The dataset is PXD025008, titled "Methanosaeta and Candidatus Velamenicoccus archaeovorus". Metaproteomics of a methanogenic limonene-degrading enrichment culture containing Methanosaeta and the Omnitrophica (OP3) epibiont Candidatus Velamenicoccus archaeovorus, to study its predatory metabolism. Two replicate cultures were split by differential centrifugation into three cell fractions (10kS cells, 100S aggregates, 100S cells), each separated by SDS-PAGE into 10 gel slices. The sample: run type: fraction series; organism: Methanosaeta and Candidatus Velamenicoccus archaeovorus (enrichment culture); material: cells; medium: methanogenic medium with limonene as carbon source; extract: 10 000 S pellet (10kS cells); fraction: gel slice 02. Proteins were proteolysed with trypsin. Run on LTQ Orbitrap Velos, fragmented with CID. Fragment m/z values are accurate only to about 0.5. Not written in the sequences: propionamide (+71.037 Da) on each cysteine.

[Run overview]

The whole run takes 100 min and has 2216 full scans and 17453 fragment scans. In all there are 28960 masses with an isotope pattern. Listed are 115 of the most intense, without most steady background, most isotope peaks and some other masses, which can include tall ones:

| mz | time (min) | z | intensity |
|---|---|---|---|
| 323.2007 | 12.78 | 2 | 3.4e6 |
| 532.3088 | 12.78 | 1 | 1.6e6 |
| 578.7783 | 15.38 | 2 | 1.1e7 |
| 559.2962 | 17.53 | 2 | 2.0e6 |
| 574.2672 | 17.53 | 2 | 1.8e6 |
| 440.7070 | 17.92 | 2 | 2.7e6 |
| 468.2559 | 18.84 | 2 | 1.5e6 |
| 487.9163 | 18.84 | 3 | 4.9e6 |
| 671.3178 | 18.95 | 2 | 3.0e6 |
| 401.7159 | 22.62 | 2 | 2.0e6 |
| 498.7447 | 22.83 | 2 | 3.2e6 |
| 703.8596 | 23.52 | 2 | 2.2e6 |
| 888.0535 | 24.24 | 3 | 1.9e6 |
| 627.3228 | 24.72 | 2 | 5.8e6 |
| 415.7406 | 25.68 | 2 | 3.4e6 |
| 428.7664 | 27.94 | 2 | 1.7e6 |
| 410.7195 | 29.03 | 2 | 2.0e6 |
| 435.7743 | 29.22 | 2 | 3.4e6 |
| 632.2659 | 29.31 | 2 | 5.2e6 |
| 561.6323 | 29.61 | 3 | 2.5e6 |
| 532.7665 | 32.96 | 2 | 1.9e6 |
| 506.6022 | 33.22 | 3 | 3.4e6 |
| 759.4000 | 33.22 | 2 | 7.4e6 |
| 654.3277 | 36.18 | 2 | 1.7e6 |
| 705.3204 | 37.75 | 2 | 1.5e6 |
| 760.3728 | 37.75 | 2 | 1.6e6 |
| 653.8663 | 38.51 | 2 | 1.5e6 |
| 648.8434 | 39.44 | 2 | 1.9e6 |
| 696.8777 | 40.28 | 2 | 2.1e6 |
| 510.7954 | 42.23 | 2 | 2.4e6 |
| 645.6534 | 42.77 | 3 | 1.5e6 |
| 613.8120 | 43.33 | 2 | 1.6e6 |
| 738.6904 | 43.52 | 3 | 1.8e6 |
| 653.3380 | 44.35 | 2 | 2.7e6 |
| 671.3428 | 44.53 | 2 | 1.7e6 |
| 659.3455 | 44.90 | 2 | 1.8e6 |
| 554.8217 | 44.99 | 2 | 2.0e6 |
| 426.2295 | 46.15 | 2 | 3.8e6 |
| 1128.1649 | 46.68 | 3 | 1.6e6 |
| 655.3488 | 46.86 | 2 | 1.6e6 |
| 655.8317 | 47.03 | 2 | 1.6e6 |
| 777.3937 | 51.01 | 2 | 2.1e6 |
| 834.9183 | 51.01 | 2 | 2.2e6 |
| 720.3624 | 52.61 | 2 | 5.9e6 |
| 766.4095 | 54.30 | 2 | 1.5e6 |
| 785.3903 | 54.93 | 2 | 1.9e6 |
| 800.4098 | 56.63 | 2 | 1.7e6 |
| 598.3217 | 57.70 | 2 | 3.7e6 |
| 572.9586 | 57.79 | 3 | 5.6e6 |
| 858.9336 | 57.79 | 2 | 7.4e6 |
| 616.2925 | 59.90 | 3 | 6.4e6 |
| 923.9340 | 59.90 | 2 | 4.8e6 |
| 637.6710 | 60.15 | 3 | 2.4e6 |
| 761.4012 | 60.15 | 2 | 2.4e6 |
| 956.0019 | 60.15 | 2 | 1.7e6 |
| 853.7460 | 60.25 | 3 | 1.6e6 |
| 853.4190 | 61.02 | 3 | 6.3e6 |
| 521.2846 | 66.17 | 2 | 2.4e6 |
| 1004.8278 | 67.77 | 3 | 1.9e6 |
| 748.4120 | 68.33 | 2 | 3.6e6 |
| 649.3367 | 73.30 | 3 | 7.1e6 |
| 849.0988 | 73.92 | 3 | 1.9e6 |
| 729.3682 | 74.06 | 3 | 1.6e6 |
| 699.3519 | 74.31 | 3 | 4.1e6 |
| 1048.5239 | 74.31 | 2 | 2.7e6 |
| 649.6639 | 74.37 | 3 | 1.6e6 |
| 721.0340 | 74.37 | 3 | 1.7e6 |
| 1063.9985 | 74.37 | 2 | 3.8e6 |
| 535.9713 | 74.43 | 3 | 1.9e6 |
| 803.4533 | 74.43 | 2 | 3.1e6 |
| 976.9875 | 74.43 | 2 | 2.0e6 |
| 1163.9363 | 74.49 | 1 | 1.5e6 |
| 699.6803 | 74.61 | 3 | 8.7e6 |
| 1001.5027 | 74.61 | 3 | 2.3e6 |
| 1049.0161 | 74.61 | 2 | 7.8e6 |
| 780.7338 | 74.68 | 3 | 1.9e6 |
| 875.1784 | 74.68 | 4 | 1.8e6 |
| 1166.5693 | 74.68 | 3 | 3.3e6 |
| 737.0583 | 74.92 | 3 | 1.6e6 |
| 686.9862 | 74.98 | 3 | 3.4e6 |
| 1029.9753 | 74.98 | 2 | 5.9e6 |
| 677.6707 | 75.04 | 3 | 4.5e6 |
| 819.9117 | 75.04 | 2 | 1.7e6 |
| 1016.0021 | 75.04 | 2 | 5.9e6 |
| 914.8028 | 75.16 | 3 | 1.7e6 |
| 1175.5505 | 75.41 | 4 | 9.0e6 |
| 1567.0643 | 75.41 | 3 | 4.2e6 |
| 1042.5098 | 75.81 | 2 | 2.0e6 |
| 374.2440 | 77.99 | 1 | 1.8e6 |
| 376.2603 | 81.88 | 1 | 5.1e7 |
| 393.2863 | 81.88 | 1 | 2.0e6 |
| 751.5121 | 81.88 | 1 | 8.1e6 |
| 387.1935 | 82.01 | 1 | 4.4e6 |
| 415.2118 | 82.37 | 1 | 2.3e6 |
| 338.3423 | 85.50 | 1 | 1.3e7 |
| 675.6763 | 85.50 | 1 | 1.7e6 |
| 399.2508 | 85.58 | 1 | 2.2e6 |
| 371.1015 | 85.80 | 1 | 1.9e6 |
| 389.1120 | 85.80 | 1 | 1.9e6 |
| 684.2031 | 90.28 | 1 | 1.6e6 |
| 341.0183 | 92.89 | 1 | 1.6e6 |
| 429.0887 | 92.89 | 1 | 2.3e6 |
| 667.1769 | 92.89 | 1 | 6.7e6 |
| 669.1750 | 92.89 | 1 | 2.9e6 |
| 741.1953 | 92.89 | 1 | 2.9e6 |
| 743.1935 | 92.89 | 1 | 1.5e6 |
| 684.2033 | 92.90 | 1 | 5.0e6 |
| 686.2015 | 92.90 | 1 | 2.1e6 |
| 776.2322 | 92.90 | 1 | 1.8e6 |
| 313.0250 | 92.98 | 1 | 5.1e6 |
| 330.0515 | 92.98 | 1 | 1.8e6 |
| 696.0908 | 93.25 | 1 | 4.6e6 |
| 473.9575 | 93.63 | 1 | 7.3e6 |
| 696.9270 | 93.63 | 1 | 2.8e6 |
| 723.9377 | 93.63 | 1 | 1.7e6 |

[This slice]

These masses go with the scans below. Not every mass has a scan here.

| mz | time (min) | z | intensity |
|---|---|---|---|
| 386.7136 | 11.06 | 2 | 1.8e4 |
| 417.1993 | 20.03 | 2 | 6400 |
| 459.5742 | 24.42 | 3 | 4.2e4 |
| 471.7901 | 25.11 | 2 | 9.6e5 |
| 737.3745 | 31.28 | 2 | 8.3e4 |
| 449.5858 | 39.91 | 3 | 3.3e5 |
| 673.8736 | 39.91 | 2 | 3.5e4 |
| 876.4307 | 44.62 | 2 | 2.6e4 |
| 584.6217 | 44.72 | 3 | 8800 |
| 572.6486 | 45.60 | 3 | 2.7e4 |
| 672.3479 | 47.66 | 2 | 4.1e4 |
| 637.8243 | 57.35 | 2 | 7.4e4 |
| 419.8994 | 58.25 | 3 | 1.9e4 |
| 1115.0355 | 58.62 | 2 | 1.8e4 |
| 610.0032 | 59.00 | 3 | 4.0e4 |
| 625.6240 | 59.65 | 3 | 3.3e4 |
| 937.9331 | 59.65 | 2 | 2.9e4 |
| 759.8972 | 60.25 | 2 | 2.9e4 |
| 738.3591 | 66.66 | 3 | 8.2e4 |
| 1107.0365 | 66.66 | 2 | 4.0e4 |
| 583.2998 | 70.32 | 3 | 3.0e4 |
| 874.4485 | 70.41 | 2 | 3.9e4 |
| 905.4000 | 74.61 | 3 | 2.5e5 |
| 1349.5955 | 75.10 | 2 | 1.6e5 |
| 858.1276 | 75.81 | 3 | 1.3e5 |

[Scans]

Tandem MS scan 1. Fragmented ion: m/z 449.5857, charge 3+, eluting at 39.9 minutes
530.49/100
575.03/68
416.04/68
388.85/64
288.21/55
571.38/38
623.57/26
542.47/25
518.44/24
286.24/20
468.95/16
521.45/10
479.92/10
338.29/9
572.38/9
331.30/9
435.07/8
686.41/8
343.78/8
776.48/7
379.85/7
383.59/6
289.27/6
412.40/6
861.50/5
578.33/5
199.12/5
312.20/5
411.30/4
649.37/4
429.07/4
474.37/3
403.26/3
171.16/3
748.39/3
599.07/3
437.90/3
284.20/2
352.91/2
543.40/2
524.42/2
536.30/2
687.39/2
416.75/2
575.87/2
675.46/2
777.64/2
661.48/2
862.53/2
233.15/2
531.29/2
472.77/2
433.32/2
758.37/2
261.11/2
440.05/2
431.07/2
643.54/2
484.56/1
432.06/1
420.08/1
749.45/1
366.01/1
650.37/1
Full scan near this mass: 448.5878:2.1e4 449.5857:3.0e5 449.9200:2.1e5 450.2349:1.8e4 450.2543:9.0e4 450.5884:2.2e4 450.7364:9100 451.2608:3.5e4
Identified fragments: 171.16 is a2, 199.12 is b2, 284.20 is a3, 286.24 is y5++, 288.21 is y2, 312.20 is b3, 331.30 is b6++, 343.78 is y6++, 388.85 is b7++, 403.26 is y3, 411.30 is b4, 412.40 is y7++, 416.04 is y11+++, 468.95 is y8++, 474.37 is y4, 518.44 is y9++, 521.45 is b10-H2O++, 524.42 is b5, 530.49 is b10++, 571.38 is y5, 572.38 is y5 13C, 575.03 is y10++, 623.57 is y11++, 661.48 is b6, 686.41 is y6, 687.39 is y6 13C, 776.48 is b7, 777.64 is b7 13C
Putative peptide: TPLVLHDPADLR
Estimated confidence: firm, 99%

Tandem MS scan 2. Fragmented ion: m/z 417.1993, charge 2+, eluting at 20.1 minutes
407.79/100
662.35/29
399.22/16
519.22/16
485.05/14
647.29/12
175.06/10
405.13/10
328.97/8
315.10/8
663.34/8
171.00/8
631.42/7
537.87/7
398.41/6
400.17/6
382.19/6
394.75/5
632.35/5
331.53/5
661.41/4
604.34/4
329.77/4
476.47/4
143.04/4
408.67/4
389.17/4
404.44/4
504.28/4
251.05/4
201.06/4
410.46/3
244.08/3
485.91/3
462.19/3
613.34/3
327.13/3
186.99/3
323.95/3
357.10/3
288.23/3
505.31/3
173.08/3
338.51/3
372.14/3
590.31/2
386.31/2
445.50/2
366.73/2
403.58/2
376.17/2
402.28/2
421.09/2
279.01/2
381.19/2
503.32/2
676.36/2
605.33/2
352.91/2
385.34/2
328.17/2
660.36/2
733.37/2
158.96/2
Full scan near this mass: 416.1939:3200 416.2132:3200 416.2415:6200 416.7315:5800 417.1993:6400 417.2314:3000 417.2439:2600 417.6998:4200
Identified fragments: 175.06 is y1, 186.99 is b2, 244.08 is b3, 315.10 is b4, 372.14 is b5, 407.79 is precursor-H2O++, 462.19 is y3, 519.22 is y4, 590.31 is y5, 647.29 is y6
Putative peptide: DAGAGWTR
Estimated confidence: tentative, 60%

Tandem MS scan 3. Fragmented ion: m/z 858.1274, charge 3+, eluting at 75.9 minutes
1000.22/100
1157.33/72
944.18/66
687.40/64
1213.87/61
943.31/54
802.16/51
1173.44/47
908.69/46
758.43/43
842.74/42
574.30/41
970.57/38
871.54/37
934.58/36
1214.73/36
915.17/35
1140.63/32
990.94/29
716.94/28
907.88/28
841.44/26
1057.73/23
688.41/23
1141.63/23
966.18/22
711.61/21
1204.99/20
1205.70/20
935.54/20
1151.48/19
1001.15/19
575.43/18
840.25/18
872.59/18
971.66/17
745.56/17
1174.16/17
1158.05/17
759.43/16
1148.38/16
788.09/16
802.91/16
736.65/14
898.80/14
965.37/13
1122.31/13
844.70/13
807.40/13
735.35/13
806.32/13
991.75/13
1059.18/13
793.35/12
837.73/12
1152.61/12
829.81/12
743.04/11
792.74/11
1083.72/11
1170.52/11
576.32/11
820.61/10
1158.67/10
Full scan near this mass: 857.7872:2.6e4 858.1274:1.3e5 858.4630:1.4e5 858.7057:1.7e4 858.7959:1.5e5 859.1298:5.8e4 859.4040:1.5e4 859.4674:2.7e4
Identified fragments: 574.30 is y5, 575.43 is y5 13C, 687.40 is y6, 688.41 is y6 13C, 711.61 is y14++, 716.94 is b13++, 745.56 is b14++, 758.43 is y7, 759.43 is y7 13C, 802.16 is b15++, 806.32 is b7, 871.54 is y8, 872.59 is y8 13C, 907.88 is b17++, 934.58 is y18++, 943.31 is b18++, 970.57 is y9, 971.66 is y9 13C, 1000.22 is b19++, 1083.72 is y10, 1140.63 is y11, 1141.63 is y11 13C, 1151.48 is b10, 1152.61 is b10 13C, 1157.33 is b22++, 1213.87 is b23++
Putative peptide: ACDKTDTPFTPAIGIVIALNEALK
Estimated confidence: firm, 99%

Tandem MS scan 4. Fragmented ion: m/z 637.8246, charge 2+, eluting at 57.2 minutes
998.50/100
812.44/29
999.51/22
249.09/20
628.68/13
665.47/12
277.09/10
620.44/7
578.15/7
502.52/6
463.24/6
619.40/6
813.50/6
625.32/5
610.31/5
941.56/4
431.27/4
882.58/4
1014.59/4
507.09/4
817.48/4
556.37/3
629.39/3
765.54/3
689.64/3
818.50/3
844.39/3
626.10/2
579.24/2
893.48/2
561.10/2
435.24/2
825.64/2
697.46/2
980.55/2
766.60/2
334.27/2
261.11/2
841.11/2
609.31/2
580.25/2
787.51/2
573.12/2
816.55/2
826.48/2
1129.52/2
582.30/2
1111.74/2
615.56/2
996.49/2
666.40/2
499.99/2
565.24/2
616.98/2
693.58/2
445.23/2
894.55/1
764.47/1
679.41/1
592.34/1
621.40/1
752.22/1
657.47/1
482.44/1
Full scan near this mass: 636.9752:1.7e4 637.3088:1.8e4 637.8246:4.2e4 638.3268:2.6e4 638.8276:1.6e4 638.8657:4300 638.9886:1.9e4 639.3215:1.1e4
Identified fragments: 249.09 is a2, 277.09 is b2, 431.27 is y4, 435.24 is a4, 463.24 is b4, 556.37 is y10++, 610.31 is b5, 628.68 is precursor-H2O++, 665.47 is y6, 666.40 is y6 13C, 697.46 is b6, 812.44 is y7, 813.50 is y7 13C, 844.39 is b7, 941.56 is y8, 980.55 is y9-H2O, 998.50 is y9, 999.51 is y9 13C, 1014.59 is b9
Putative peptide: YIGEFSFGLNK
Estimated confidence: firm, 99%

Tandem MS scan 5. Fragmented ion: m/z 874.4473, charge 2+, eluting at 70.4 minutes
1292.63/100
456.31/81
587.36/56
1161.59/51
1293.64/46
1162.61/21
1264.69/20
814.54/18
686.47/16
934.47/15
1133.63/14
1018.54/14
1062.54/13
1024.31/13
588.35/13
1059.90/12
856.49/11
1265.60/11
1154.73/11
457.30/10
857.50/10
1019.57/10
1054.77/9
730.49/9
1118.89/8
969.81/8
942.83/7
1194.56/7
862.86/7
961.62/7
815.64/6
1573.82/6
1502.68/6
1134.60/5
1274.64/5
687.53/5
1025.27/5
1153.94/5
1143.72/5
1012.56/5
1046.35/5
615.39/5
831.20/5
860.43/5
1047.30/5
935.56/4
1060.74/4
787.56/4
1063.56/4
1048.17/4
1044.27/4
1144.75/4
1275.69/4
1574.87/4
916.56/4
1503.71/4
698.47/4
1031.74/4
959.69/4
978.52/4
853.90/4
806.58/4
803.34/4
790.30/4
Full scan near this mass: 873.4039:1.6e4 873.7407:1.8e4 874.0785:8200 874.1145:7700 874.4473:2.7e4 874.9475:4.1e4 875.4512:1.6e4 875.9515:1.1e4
Identified fragments: 456.31 is y4, 457.30 is y4 13C, 587.36 is y5, 588.35 is y5 13C, 615.39 is b6, 686.47 is y6, 687.53 is y6 13C, 730.49 is b7, 814.54 is y7, 815.64 is y7 13C, 916.56 is b9-H2O, 934.47 is b9, 935.56 is b9 13C, 961.62 is y8, 1018.54 is y9, 1019.57 is y9 13C, 1062.54 is b10, 1063.56 is b10 13C, 1133.63 is y10, 1134.60 is y10 13C, 1143.72 is b11-H2O, 1144.75 is b11-H2O 13C, 1161.59 is b11, 1162.61 is b11 13C, 1264.69 is y11, 1265.60 is y11 13C, 1274.64 is b12-H2O, 1292.63 is b12, 1293.64 is b12 13C, 1502.68 is b14, 1503.71 is b14 13C, 1573.82 is b15, 1574.87 is b15 13C
Putative peptide: ALEAVMDGFQVMPIAR
Estimated confidence: firm, 99%

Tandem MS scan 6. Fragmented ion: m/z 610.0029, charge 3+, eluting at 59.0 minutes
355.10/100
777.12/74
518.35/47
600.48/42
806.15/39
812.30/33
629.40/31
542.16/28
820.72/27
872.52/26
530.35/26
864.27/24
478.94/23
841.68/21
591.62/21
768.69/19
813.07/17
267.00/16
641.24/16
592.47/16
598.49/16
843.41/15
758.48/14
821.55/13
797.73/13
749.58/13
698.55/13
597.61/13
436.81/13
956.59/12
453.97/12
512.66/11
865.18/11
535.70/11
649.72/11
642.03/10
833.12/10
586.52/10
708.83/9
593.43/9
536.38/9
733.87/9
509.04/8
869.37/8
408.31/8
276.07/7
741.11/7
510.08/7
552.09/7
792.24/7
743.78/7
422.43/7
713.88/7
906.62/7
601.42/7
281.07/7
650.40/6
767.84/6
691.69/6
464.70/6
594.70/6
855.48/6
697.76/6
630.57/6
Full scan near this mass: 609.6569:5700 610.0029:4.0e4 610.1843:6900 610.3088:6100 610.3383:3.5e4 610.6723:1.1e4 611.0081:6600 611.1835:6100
Identified fragments: 276.07 is b3, 422.43 is b8++, 436.81 is y8++, 478.94 is b9++, 518.35 is y14+++, 530.35 is y5, 600.48 is y11++ or b11++, 629.40 is y6 or b6, 713.88 is b13++, 749.58 is b14++, 758.48 is y7, 777.12 is y14++, 806.15 is b15++, 812.30 is y15++, 841.68 is b16++, 843.41 is b8, 855.48 is y8-NH3, 872.52 is y8, 956.59 is b9
Putative peptide: GFAPQKDVLNEVQALAK
Estimated confidence: firm, 99%

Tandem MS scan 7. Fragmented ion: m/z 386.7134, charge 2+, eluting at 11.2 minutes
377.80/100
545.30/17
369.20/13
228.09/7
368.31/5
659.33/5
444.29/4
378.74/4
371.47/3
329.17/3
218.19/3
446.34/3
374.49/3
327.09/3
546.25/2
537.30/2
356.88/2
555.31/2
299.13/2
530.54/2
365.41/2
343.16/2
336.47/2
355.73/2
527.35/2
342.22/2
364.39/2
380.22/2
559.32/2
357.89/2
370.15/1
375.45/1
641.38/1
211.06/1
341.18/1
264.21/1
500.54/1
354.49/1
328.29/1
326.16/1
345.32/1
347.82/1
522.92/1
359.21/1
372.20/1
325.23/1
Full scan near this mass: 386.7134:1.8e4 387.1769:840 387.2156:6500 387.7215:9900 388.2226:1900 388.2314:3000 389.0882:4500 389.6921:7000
Identified fragments: 218.19 is y2, 228.09 is b2, 377.80 is precursor-H2O++, 444.29 is y4, 537.30 is b5-H2O, 545.30 is y5, 546.25 is y5 13C, 555.31 is b5, 659.33 is y6
Putative peptide: INTPEAK
Estimated confidence: tentative, 60%

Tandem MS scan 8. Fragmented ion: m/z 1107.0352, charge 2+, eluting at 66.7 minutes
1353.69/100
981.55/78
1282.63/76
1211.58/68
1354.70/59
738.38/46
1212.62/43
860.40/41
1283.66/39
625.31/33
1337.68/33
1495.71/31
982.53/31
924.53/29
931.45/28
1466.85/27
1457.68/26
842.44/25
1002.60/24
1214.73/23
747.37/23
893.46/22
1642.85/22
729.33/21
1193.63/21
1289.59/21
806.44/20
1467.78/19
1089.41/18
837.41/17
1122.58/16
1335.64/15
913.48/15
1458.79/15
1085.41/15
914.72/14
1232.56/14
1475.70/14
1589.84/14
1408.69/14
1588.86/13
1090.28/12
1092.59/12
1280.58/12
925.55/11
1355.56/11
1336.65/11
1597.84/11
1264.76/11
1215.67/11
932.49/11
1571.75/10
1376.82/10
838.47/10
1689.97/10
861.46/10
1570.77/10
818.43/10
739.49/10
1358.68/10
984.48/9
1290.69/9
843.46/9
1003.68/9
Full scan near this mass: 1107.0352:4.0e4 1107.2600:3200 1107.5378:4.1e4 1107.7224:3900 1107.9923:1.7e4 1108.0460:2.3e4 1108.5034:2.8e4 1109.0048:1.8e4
Identified fragments: 625.31 is y5, 729.33 is b8-H2O, 738.38 is y6, 739.49 is y6 13C, 747.37 is b8, 837.41 is y7, 838.47 is y7 13C, 842.44 is b9-H2O, 843.46 is b9-H2O 13C, 860.40 is b9, 861.46 is b9 13C, 913.48 is b10-H2O, 924.53 is y8, 925.55 is y8 13C, 931.45 is b10, 932.49 is b10 13C, 981.55 is y9, 982.53 is y9 13C, 984.48 is b11-H2O, 1002.60 is b11, 1003.68 is b11 13C, 1092.59 is y10-H2O, 1193.63 is y11-H2O, 1211.58 is y11, 1212.62 is y11 13C, 1232.56 is b13, 1282.63 is y12, 1283.66 is y12 13C, 1289.59 is b14, 1290.69 is b14 13C, 1335.64 is y13-H2O, 1353.69 is y13, 1354.70 is y13 13C, 1358.68 is b15-H2O, 1376.82 is b15, 1457.68 is b16-H2O, 1458.79 is b16-H2O 13C, 1466.85 is y14, 1467.78 is y14 13C, 1475.70 is b16, 1570.77 is b17-H2O, 1571.75 is b17-H2O 13C, 1588.86 is b17, 1589.84 is b17 13C, 1597.84 is y15, 1689.97 is b18
Putative peptide: ALSGSEAMIAATEGSVITDDFK
Estimated confidence: firm, 99%

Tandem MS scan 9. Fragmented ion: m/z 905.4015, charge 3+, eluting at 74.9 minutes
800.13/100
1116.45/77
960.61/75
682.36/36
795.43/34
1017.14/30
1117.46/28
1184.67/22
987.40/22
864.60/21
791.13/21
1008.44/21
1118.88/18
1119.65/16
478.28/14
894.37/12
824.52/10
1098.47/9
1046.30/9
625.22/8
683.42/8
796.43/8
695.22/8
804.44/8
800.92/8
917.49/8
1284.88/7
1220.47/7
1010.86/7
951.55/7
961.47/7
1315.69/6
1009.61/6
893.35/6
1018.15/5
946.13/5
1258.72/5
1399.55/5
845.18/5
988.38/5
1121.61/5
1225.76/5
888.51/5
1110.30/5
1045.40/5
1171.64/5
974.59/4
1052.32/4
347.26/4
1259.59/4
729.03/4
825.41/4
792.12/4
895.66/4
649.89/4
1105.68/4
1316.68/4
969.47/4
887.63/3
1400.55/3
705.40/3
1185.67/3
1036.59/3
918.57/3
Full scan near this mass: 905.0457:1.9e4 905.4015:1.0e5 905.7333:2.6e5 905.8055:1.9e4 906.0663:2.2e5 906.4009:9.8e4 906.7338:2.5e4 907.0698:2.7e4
Identified fragments: 347.26 is y3, 478.28 is y4, 625.22 is y5, 682.36 is y6, 683.42 is y6 13C, 695.22 is b6, 791.13 is y14-H2O++, 795.43 is y7, 796.43 is y7 13C, 800.13 is y14++, 824.52 is b7, 825.41 is b7 13C, 864.60 is y15++, 894.37 is y8, 946.13 is y16++, 960.61 is b16++, 969.47 is b8-H2O, 987.40 is b8, 988.38 is b8 13C, 1017.14 is b17++, 1098.47 is b9-H2O, 1116.45 is b9, 1117.46 is b9 13C, 1118.88 is b19++, 1171.64 is y10, 1184.67 is b20++, 1258.72 is y11, 1259.59 is y11 13C, 1315.69 is y12, 1316.68 is y12 13C, 1399.55 is b11, 1400.55 is b11 13C
Putative peptide: VM[+15.9949]ADDFEYEPWGSYNVIGFMAEK
Estimated confidence: firm, 99%

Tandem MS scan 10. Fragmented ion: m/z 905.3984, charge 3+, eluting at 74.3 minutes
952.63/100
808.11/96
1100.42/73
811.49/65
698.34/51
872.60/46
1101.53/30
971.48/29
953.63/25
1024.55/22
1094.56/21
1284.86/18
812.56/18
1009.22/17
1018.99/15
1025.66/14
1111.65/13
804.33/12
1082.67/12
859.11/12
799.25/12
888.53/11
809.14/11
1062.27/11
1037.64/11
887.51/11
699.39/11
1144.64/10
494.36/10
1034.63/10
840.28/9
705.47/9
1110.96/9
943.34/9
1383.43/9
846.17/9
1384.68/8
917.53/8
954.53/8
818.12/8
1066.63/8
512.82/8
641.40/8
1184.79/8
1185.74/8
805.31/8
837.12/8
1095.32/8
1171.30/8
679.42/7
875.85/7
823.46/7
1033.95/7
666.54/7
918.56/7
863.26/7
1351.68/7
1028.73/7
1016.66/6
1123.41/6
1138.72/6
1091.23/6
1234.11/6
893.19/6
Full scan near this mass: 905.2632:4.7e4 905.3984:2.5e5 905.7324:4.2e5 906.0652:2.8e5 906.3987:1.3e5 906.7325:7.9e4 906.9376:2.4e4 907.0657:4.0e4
Identified fragments: 494.36 is y4, 512.82 is y9++, 641.40 is y5, 666.54 is y12++, 679.42 is b6, 698.34 is y6, 699.39 is y6 13C, 808.11 is y14++, 811.49 is y7, 812.56 is y7 13C, 846.17 is b14++, 872.60 is y15++, 952.63 is b16++, 971.48 is b8, 1009.22 is b17++, 1024.55 is y9, 1025.66 is y9 13C, 1037.64 is b18++, 1100.42 is b9, 1101.53 is b9 13C, 1110.96 is b19++, 1184.79 is b20++, 1284.86 is b22++, 1383.43 is b11
Putative peptide: VMADDFEYEPWGSYNVIGFM[+15.9949]AEK
Estimated confidence: good, 90%

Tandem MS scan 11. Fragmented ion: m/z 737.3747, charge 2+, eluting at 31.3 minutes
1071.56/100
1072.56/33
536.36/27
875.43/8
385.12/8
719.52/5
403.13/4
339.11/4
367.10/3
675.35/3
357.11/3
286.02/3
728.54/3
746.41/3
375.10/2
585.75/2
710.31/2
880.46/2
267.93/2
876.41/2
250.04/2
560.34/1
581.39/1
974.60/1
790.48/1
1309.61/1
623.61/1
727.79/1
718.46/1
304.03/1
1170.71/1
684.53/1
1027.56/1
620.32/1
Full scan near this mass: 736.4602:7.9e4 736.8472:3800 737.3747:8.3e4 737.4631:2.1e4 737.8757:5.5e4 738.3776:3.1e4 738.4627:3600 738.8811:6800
Identified fragments: 286.02 is b3-H2O, 375.10 is a4, 385.12 is b4-H2O, 403.13 is b4, 536.36 is y10++, 560.34 is y5, 585.75 is y11++, 675.35 is y6, 710.31 is b7-H2O, 746.41 is y7, 875.43 is y8, 876.41 is y8 13C, 1071.56 is y10, 1072.56 is y10 13C, 1309.61 is b13-H2O
Putative peptide: ESSVPVEADTQAIK
Estimated confidence: firm, 99%

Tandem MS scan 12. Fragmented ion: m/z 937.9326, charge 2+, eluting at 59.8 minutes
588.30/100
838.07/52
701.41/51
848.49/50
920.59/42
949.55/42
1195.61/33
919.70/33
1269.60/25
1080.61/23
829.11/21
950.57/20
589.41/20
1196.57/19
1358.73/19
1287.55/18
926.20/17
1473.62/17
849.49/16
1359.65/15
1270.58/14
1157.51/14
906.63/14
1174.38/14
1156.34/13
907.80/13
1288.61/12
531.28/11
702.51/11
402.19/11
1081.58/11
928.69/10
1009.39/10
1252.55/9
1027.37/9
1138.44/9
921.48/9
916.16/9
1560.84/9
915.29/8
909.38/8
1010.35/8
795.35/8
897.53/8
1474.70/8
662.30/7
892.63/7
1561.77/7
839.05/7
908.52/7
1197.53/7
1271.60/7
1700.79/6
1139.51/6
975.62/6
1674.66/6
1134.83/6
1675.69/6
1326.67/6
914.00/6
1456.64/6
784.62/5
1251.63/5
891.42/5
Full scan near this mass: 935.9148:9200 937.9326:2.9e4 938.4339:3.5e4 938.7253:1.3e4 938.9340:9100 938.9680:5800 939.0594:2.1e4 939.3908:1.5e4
Identified fragments: 402.19 is b4 or y3, 531.28 is y4, 588.30 is y5, 589.41 is y5 13C, 662.30 is b6-H2O, 701.41 is y6, 702.51 is y6 13C, 795.35 is b7, 829.11 is y14-H2O++, 838.07 is y14++, 848.49 is y7, 849.49 is y7 13C, 909.38 is b8-NH3, 949.55 is y8, 950.57 is y8 13C, 1009.39 is b9-H2O, 1027.37 is b9, 1080.61 is y9, 1081.58 is y9 13C, 1157.51 is b10-NH3, 1174.38 is b10, 1195.61 is y10, 1196.57 is y10 13C, 1269.60 is b11-H2O, 1287.55 is b11, 1288.61 is b11 13C, 1326.67 is b12-H2O, 1358.73 is y11, 1359.65 is y11 13C, 1473.62 is b13 or y12, 1560.84 is y13, 1561.77 is y13 13C, 1674.66 is y14, 1675.69 is y14 13C, 1700.79 is b15
Putative peptide: TVNSDYDMTFLGENIR
Estimated confidence: firm, 99%

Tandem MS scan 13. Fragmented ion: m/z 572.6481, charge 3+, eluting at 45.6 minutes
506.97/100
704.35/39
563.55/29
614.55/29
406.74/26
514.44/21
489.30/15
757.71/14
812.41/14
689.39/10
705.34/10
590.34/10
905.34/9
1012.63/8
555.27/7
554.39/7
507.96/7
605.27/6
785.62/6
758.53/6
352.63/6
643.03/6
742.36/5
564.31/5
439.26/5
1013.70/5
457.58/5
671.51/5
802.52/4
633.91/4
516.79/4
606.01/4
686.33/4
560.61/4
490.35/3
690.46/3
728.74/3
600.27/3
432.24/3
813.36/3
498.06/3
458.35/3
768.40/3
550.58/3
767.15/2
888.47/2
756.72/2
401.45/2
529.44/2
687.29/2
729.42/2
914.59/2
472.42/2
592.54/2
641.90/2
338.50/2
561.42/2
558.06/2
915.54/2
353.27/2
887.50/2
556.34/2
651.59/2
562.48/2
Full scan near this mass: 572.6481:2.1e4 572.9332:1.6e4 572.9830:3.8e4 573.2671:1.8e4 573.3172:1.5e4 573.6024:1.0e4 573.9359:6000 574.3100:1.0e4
Identified fragments: 432.24 is y4, 489.30 is y5, 490.35 is y5 13C, 506.97 is y10++, 514.44 is b10++, 590.34 is y6, 605.27 is b6, 614.55 is b12++, 686.33 is b7-H2O, 689.39 is y7, 690.46 is y7 13C, 704.35 is b7, 705.34 is b7 13C, 802.52 is y8, 914.59 is b9, 915.54 is y9, 1012.63 is y10, 1013.70 is y10 13C
Putative peptide: AHSPDPVPLIVTGGDIK
Estimated confidence: firm, 99%

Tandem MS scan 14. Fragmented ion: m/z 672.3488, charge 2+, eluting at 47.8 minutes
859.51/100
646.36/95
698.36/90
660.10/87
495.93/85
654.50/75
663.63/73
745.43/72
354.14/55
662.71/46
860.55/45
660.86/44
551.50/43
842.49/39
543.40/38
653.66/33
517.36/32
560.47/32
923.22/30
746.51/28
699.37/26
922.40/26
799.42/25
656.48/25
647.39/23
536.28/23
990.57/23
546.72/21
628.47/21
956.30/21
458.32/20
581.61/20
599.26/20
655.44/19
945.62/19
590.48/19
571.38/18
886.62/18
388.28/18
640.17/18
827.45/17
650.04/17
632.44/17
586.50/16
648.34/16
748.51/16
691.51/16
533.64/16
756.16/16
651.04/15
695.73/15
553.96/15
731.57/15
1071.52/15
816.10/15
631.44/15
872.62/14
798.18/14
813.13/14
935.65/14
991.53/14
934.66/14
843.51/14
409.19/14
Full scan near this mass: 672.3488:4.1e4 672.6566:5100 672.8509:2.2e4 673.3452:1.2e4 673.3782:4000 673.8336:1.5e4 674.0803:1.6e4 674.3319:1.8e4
Identified fragments: 354.14 is b3, 388.28 is y3, 495.93 is y8++, 517.36 is y4, 560.47 is y9++, 599.26 is b5, 646.36 is y5, 647.39 is y5 13C, 663.63 is precursor-H2O++, 698.36 is b6, 699.37 is b6 13C, 745.43 is y6, 746.51 is y6 13C, 827.45 is b7, 859.51 is y7, 860.55 is y7 13C, 990.57 is y8, 991.53 is y8 13C
Putative peptide: [-17.0265]-QLEMNVEELKK
Estimated confidence: firm, 99%

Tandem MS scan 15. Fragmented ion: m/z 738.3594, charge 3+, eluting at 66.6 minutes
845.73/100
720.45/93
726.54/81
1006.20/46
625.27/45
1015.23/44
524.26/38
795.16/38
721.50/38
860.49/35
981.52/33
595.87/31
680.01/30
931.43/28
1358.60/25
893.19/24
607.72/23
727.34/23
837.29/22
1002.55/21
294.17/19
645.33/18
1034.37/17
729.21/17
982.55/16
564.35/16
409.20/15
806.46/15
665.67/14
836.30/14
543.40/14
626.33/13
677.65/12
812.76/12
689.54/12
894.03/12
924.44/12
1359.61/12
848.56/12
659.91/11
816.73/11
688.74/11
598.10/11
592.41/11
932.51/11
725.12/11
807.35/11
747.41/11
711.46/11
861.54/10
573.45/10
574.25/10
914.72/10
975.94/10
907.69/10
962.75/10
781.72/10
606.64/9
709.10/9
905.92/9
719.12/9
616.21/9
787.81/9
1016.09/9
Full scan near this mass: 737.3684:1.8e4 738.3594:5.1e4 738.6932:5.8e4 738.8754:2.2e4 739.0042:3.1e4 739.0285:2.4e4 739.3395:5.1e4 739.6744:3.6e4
The same neutral mass as scan 8, in a different charge state and at about the same time. Recurring here: that scan's b8, b9, b10, b11, y5, y8 and y9.
Identified fragments: 294.17 is y2, 409.20 is y3, 524.26 is y4, 543.40 is b12-H2O++, 606.64 is y11++, 616.21 is b7, 625.27 is y5, 626.33 is y5 13C, 645.33 is b14++, 677.65 is y13++, 680.01 is b15-H2O++, 688.74 is b15++, 747.41 is b8, 795.16 is b17++, 845.73 is b18++, 860.49 is b9, 861.54 is b9 13C, 924.44 is y8, 931.43 is b10, 932.51 is b10 13C, 981.52 is y9, 982.55 is y9 13C, 1002.55 is b11, 1015.23 is y20++, 1358.60 is b15-H2O, 1359.61 is b15-H2O 13C
Putative peptide: ALSGSEAMIAATEGSVITDDFK
Estimated confidence: firm, 99%

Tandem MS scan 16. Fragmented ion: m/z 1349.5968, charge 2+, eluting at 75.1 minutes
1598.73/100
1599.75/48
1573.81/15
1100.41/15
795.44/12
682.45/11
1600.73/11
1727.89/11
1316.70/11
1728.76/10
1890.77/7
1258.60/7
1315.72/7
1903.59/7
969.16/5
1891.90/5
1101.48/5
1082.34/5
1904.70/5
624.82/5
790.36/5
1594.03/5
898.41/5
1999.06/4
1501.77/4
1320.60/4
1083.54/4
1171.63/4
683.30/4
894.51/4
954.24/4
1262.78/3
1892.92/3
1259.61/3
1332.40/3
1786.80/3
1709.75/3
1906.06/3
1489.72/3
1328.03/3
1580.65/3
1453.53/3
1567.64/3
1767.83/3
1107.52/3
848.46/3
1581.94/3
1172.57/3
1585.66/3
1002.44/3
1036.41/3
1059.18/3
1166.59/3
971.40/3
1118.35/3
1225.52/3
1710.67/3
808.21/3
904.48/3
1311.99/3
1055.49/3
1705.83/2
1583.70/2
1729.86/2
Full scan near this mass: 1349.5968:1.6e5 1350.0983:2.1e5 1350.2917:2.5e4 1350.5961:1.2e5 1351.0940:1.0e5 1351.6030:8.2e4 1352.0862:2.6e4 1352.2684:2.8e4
Relative to scan 10, this peptide measures about 15.99 Da lighter. Shared peaks include scan 10's b8 and b9. Moved by the same mass: that scan's y6 to 682.45, y7 to 795.44.
Identified fragments: 682.45 is y6, 683.30 is y6 13C, 790.36 is b7-H2O, 795.44 is y7, 808.21 is b7, 894.51 is y8, 971.40 is b8, 1082.34 is b9-H2O, 1100.41 is b9, 1101.48 is b9 13C, 1171.63 is y10, 1172.57 is y10 13C, 1258.60 is y11, 1259.61 is y11 13C, 1315.72 is y12, 1501.77 is y13, 1580.65 is y14-H2O, 1598.73 is y14, 1599.75 is y14 13C, 1709.75 is y15-H2O, 1710.67 is y15-H2O 13C, 1727.89 is y15, 1728.76 is y15 13C, 1786.80 is b15-H2O, 1890.77 is y16, 1891.90 is y16 13C, 1903.59 is b16, 1904.70 is b16 13C
Putative peptide: VMADDFEYEPWGSYNVIGFMAEK
Estimated confidence: firm, 99%

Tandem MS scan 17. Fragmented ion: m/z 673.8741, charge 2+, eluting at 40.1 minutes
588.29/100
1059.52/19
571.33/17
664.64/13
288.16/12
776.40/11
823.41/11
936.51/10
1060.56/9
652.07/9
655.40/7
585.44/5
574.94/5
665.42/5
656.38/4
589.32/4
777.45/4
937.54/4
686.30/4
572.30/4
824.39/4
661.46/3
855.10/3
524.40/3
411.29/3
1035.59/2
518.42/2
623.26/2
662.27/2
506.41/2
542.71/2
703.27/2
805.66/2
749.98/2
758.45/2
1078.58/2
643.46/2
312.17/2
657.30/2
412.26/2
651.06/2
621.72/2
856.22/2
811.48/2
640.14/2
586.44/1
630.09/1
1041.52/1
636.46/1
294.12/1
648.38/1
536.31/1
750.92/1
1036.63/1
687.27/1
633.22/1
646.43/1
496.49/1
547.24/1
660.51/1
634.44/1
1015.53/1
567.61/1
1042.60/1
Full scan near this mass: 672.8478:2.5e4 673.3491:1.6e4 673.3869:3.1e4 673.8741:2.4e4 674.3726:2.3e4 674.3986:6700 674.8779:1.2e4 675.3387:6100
The same neutral mass as scan 1, in a different charge state and at about the same time. The peaks in common include that scan's b5, b6, b7, y2, y5, y6, y9++ and y10++.
Identified fragments: 288.16 is y2, 411.29 is b4, 506.41 is b5-H2O, 518.42 is y9++, 524.40 is b5, 571.33 is y5, 572.30 is y5 13C, 574.94 is y10++, 661.46 is b6, 664.64 is precursor-H2O++, 686.30 is y6, 687.27 is y6 13C, 776.40 is b7, 777.45 is b7 13C, 823.41 is y7, 824.39 is y7 13C, 936.51 is y8, 937.54 is y8 13C, 1035.59 is y9, 1036.63 is y9 13C, 1059.52 is b10, 1060.56 is b10 13C
Putative peptide: TPLVLHDPADLR
Estimated confidence: firm, 99%

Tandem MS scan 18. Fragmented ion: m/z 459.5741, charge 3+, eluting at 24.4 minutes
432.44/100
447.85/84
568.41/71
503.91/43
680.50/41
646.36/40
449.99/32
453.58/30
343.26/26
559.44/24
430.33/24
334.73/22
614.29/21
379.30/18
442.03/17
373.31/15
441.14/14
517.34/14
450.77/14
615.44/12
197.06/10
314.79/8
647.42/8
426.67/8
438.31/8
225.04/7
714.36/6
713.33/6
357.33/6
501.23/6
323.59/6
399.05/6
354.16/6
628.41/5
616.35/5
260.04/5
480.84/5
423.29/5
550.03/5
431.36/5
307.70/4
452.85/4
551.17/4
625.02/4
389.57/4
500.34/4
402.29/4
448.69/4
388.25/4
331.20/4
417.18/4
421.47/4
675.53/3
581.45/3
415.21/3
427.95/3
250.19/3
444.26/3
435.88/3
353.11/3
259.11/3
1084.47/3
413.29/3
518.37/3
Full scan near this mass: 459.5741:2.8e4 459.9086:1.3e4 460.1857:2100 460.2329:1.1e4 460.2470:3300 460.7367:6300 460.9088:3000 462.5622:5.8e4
Against scan 14, the neutral mass is about 33.02 Da heavier. Recurring here: that scan's y3, y4 and y5.
Identified fragments: 343.26 is a3, 354.16 is b3-NH3, 373.31 is y6++, 379.30 is y9+++, 388.25 is y3, 430.33 is y7++, 453.58 is precursor-H2O+++, 501.23 is b4-NH3, 503.91 is y8++, 517.34 is y4, 559.44 is y9-H2O++, 568.41 is y9++, 614.29 is b5-H2O, 615.44 is b5-H2O 13C, 625.02 is y10++, 646.36 is y5, 647.42 is y5 13C, 713.33 is b6-H2O, 1084.47 is b9-H2O
Putative peptide: QLEM[+15.9949]NVEELKK
Estimated confidence: firm, 99%

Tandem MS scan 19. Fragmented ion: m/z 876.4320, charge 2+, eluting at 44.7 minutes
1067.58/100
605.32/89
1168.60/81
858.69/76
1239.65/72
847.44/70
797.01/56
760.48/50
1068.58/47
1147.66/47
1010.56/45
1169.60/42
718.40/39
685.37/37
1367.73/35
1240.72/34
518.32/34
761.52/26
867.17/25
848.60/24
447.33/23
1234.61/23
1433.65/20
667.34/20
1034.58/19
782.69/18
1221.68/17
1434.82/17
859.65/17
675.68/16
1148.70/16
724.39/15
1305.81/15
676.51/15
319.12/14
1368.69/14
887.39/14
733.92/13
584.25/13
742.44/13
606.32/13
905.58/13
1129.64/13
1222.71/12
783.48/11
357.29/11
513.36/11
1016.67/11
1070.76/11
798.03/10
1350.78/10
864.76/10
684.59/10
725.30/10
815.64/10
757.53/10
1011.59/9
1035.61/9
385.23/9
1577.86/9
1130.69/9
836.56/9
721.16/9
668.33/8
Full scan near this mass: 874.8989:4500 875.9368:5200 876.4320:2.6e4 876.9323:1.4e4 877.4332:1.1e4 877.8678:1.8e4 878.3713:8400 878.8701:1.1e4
Identified fragments: 319.12 is y3, 357.29 is a4, 385.23 is b4, 447.33 is y4, 513.36 is b5, 518.32 is y5, 584.25 is b6, 605.32 is y6, 606.32 is y6 13C, 667.34 is b7-H2O, 684.59 is y13++, 685.37 is b7, 718.40 is y7, 724.39 is b8-H2O, 733.92 is y14++, 742.44 is b8, 847.44 is y8, 848.60 is y8 13C, 887.39 is b9-H2O, 905.58 is b9, 1010.56 is y9, 1011.59 is y9 13C, 1034.58 is b10, 1035.61 is b10 13C, 1067.58 is y10, 1068.58 is y10 13C, 1129.64 is b11-H2O, 1130.69 is b11-H2O 13C, 1147.66 is b11, 1148.70 is b11 13C, 1168.60 is y11, 1169.60 is y11 13C, 1234.61 is b12, 1239.65 is y12, 1240.72 is y12 13C, 1305.81 is b13, 1367.73 is y13, 1368.69 is y13 13C, 1433.65 is b14, 1434.82 is b14 13C, 1577.86 is b16
Putative peptide: GLDVQATGYELSAQGSR
Estimated confidence: firm, 99%

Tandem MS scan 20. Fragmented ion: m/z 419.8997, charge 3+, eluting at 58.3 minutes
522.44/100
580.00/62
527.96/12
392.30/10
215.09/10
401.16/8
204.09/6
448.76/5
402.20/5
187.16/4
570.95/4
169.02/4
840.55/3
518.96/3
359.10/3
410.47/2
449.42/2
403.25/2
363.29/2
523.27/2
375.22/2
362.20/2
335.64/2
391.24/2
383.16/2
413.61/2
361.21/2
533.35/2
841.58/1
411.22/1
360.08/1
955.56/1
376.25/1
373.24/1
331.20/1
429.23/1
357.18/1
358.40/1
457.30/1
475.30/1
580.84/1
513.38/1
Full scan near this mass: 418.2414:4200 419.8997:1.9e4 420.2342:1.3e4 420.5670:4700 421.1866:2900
Identified fragments: 204.09 is y2, 215.09 is b2, 363.29 is b6++, 392.30 is y7++, 448.76 is y8++, 518.96 is b9-H2O++, 522.44 is y9++, 527.96 is b9++, 570.95 is y10-H2O++, 580.00 is y10++
Putative peptide: VDFLLHLTDGK
Estimated confidence: firm, 99%

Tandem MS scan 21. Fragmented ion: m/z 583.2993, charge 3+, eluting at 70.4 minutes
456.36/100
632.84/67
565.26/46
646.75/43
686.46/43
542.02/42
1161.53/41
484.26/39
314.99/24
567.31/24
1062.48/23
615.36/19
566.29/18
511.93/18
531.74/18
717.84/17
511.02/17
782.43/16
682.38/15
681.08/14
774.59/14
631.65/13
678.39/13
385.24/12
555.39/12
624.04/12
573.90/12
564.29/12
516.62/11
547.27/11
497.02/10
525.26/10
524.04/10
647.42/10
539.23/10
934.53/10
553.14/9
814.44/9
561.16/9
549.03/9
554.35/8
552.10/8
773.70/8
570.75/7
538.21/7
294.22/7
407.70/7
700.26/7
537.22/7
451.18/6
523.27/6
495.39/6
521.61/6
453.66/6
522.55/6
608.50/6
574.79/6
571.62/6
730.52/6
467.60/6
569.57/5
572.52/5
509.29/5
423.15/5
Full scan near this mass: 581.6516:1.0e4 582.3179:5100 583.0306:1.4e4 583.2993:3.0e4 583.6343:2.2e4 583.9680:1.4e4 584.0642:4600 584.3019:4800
Same neutral mass as scan 5, at another charge and at about the same time. Recurring here: scan 5's b6, b7, b9, b10, b11, y4, y6 and y7.
Identified fragments: 294.22 is y5++, 385.24 is b4, 407.70 is y7++, 456.36 is y4, 484.26 is b5, 531.74 is b10++, 567.31 is y10++, 615.36 is b6, 632.84 is y11++, 646.75 is b12++, 682.38 is y12++, 686.46 is y6, 717.84 is y13++, 730.52 is b7, 782.43 is y14++, 814.44 is y7, 934.53 is b9, 1062.48 is b10, 1161.53 is b11
Putative peptide: ALEAVMDGFQVMPIAR
Estimated confidence: firm, 99%

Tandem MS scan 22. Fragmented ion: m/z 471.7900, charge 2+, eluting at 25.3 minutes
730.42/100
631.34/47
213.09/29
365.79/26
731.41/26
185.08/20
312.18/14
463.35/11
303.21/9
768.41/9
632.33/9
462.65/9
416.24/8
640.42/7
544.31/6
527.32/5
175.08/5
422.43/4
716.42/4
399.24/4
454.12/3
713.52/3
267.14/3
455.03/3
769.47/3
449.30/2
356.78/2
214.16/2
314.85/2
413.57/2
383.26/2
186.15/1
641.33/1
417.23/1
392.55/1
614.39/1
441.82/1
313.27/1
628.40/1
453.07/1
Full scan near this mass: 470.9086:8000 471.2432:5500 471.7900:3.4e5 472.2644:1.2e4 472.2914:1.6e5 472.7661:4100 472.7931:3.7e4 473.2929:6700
Identified fragments: 175.08 is y1, 185.08 is a2, 213.09 is b2, 303.21 is y2, 312.18 is b3, 356.78 is y6-H2O++, 365.79 is y6++, 416.24 is y3, 417.23 is y3 13C, 422.43 is y7++, 462.65 is precursor-H2O++, 544.31 is y4, 631.34 is y5, 632.33 is y5 13C, 640.42 is b6, 641.33 is b6 13C, 713.52 is y6-NH3, 730.42 is y6, 731.41 is y6 13C, 768.41 is b7, 769.47 is b7 13C
Putative peptide: VIVSQLQR
Estimated confidence: firm, 99%

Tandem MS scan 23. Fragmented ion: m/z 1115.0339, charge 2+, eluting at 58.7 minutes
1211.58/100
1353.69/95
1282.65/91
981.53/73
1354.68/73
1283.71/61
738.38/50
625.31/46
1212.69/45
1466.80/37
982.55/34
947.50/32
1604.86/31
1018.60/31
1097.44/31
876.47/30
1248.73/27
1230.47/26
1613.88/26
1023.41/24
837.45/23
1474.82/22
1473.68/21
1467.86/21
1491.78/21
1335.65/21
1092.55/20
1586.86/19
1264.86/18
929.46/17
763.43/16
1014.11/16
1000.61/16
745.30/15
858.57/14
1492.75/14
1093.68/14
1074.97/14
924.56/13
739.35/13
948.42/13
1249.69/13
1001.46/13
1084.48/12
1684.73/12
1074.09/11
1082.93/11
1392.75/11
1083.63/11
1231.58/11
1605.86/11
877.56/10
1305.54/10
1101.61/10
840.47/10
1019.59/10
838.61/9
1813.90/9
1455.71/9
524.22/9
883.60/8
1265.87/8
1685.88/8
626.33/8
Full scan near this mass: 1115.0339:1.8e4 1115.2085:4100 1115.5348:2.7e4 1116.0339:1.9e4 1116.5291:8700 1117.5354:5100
Relative to scan 15, this peptide measures about 16.00 Da heavier. Shared peaks include scan 15's y4, y5, y8 and y9. Shifted by that mass: that scan's b8 to 763.43, b9 to 876.47, b10 to 947.50, b11 to 1018.60.
Identified fragments: 524.22 is y4, 625.31 is y5, 626.33 is y5 13C, 738.38 is y6, 739.35 is y6 13C, 745.30 is b8-H2O, 763.43 is b8, 837.45 is y7, 838.61 is y7 13C, 858.57 is b9-H2O, 876.47 is b9, 877.56 is b9 13C, 924.56 is y8, 929.46 is b10-H2O, 947.50 is b10, 948.42 is b10 13C, 981.53 is y9, 982.55 is y9 13C, 1000.61 is b11-H2O, 1001.46 is b11-H2O 13C, 1018.60 is b11, 1019.59 is b11 13C, 1092.55 is y10-H2O, 1093.68 is y10-H2O 13C, 1101.61 is b12-H2O, 1211.58 is y11, 1212.69 is y11 13C, 1248.73 is b13, 1249.69 is b13 13C, 1282.65 is y12, 1283.71 is y12 13C, 1305.54 is b14, 1335.65 is y13-H2O, 1353.69 is y13, 1354.68 is y13 13C, 1392.75 is b15, 1466.80 is y14, 1467.86 is y14 13C, 1473.68 is b16-H2O, 1474.82 is b16-H2O 13C, 1491.78 is b16, 1492.75 is b16 13C, 1586.86 is b17-H2O, 1604.86 is b17, 1605.86 is b17 13C, 1613.88 is y15, 1684.73 is y16, 1685.88 is y16 13C, 1813.90 is y17
Putative peptide: ALSGSEAM[+15.9949]IAATEGSVITDDFK
Estimated confidence: firm, 99%

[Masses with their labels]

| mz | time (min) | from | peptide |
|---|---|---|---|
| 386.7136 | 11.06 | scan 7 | INTPEAK (uncertain) |
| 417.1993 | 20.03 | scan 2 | DAGAGWTR (uncertain) |
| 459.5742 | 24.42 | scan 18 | QLEM[+15.9949]NVEELKK |
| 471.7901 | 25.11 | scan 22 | VIVSQLQR |
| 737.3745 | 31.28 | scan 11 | ESSVPVEADTQAIK |
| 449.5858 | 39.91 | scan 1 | TPLVLHDPADLR |
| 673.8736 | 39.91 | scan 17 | TPLVLHDPADLR |
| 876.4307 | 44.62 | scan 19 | GLDVQATGYELSAQGSR |
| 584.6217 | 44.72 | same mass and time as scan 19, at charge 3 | GLDVQATGYELSAQGSR |
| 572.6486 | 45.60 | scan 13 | AHSPDPVPLIVTGGDIK |
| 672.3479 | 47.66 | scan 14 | [-17.0265]-QLEMNVEELKK |
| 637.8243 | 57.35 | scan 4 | YIGEFSFGLNK |
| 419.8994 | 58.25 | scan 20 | VDFLLHLTDGK |
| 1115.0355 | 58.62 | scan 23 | ALSGSEAM[+15.9949]IAATEGSVITDDFK |
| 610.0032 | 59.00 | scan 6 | GFAPQKDVLNEVQALAK |
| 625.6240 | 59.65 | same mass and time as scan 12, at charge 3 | TVNSDYDMTFLGENIR |
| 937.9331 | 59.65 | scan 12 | TVNSDYDMTFLGENIR |
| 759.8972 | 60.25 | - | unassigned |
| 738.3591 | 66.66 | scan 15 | ALSGSEAMIAATEGSVITDDFK |
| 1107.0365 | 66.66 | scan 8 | ALSGSEAMIAATEGSVITDDFK |
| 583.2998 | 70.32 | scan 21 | ALEAVMDGFQVMPIAR |
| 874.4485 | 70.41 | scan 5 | ALEAVMDGFQVMPIAR |
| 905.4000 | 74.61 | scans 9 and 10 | VM[+15.9949]ADDFEYEPWGSYNVIGFMAEK |
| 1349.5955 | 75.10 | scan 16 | VMADDFEYEPWGSYNVIGFMAEK |
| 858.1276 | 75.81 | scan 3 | ACDKTDTPFTPAIGIVIALNEALK |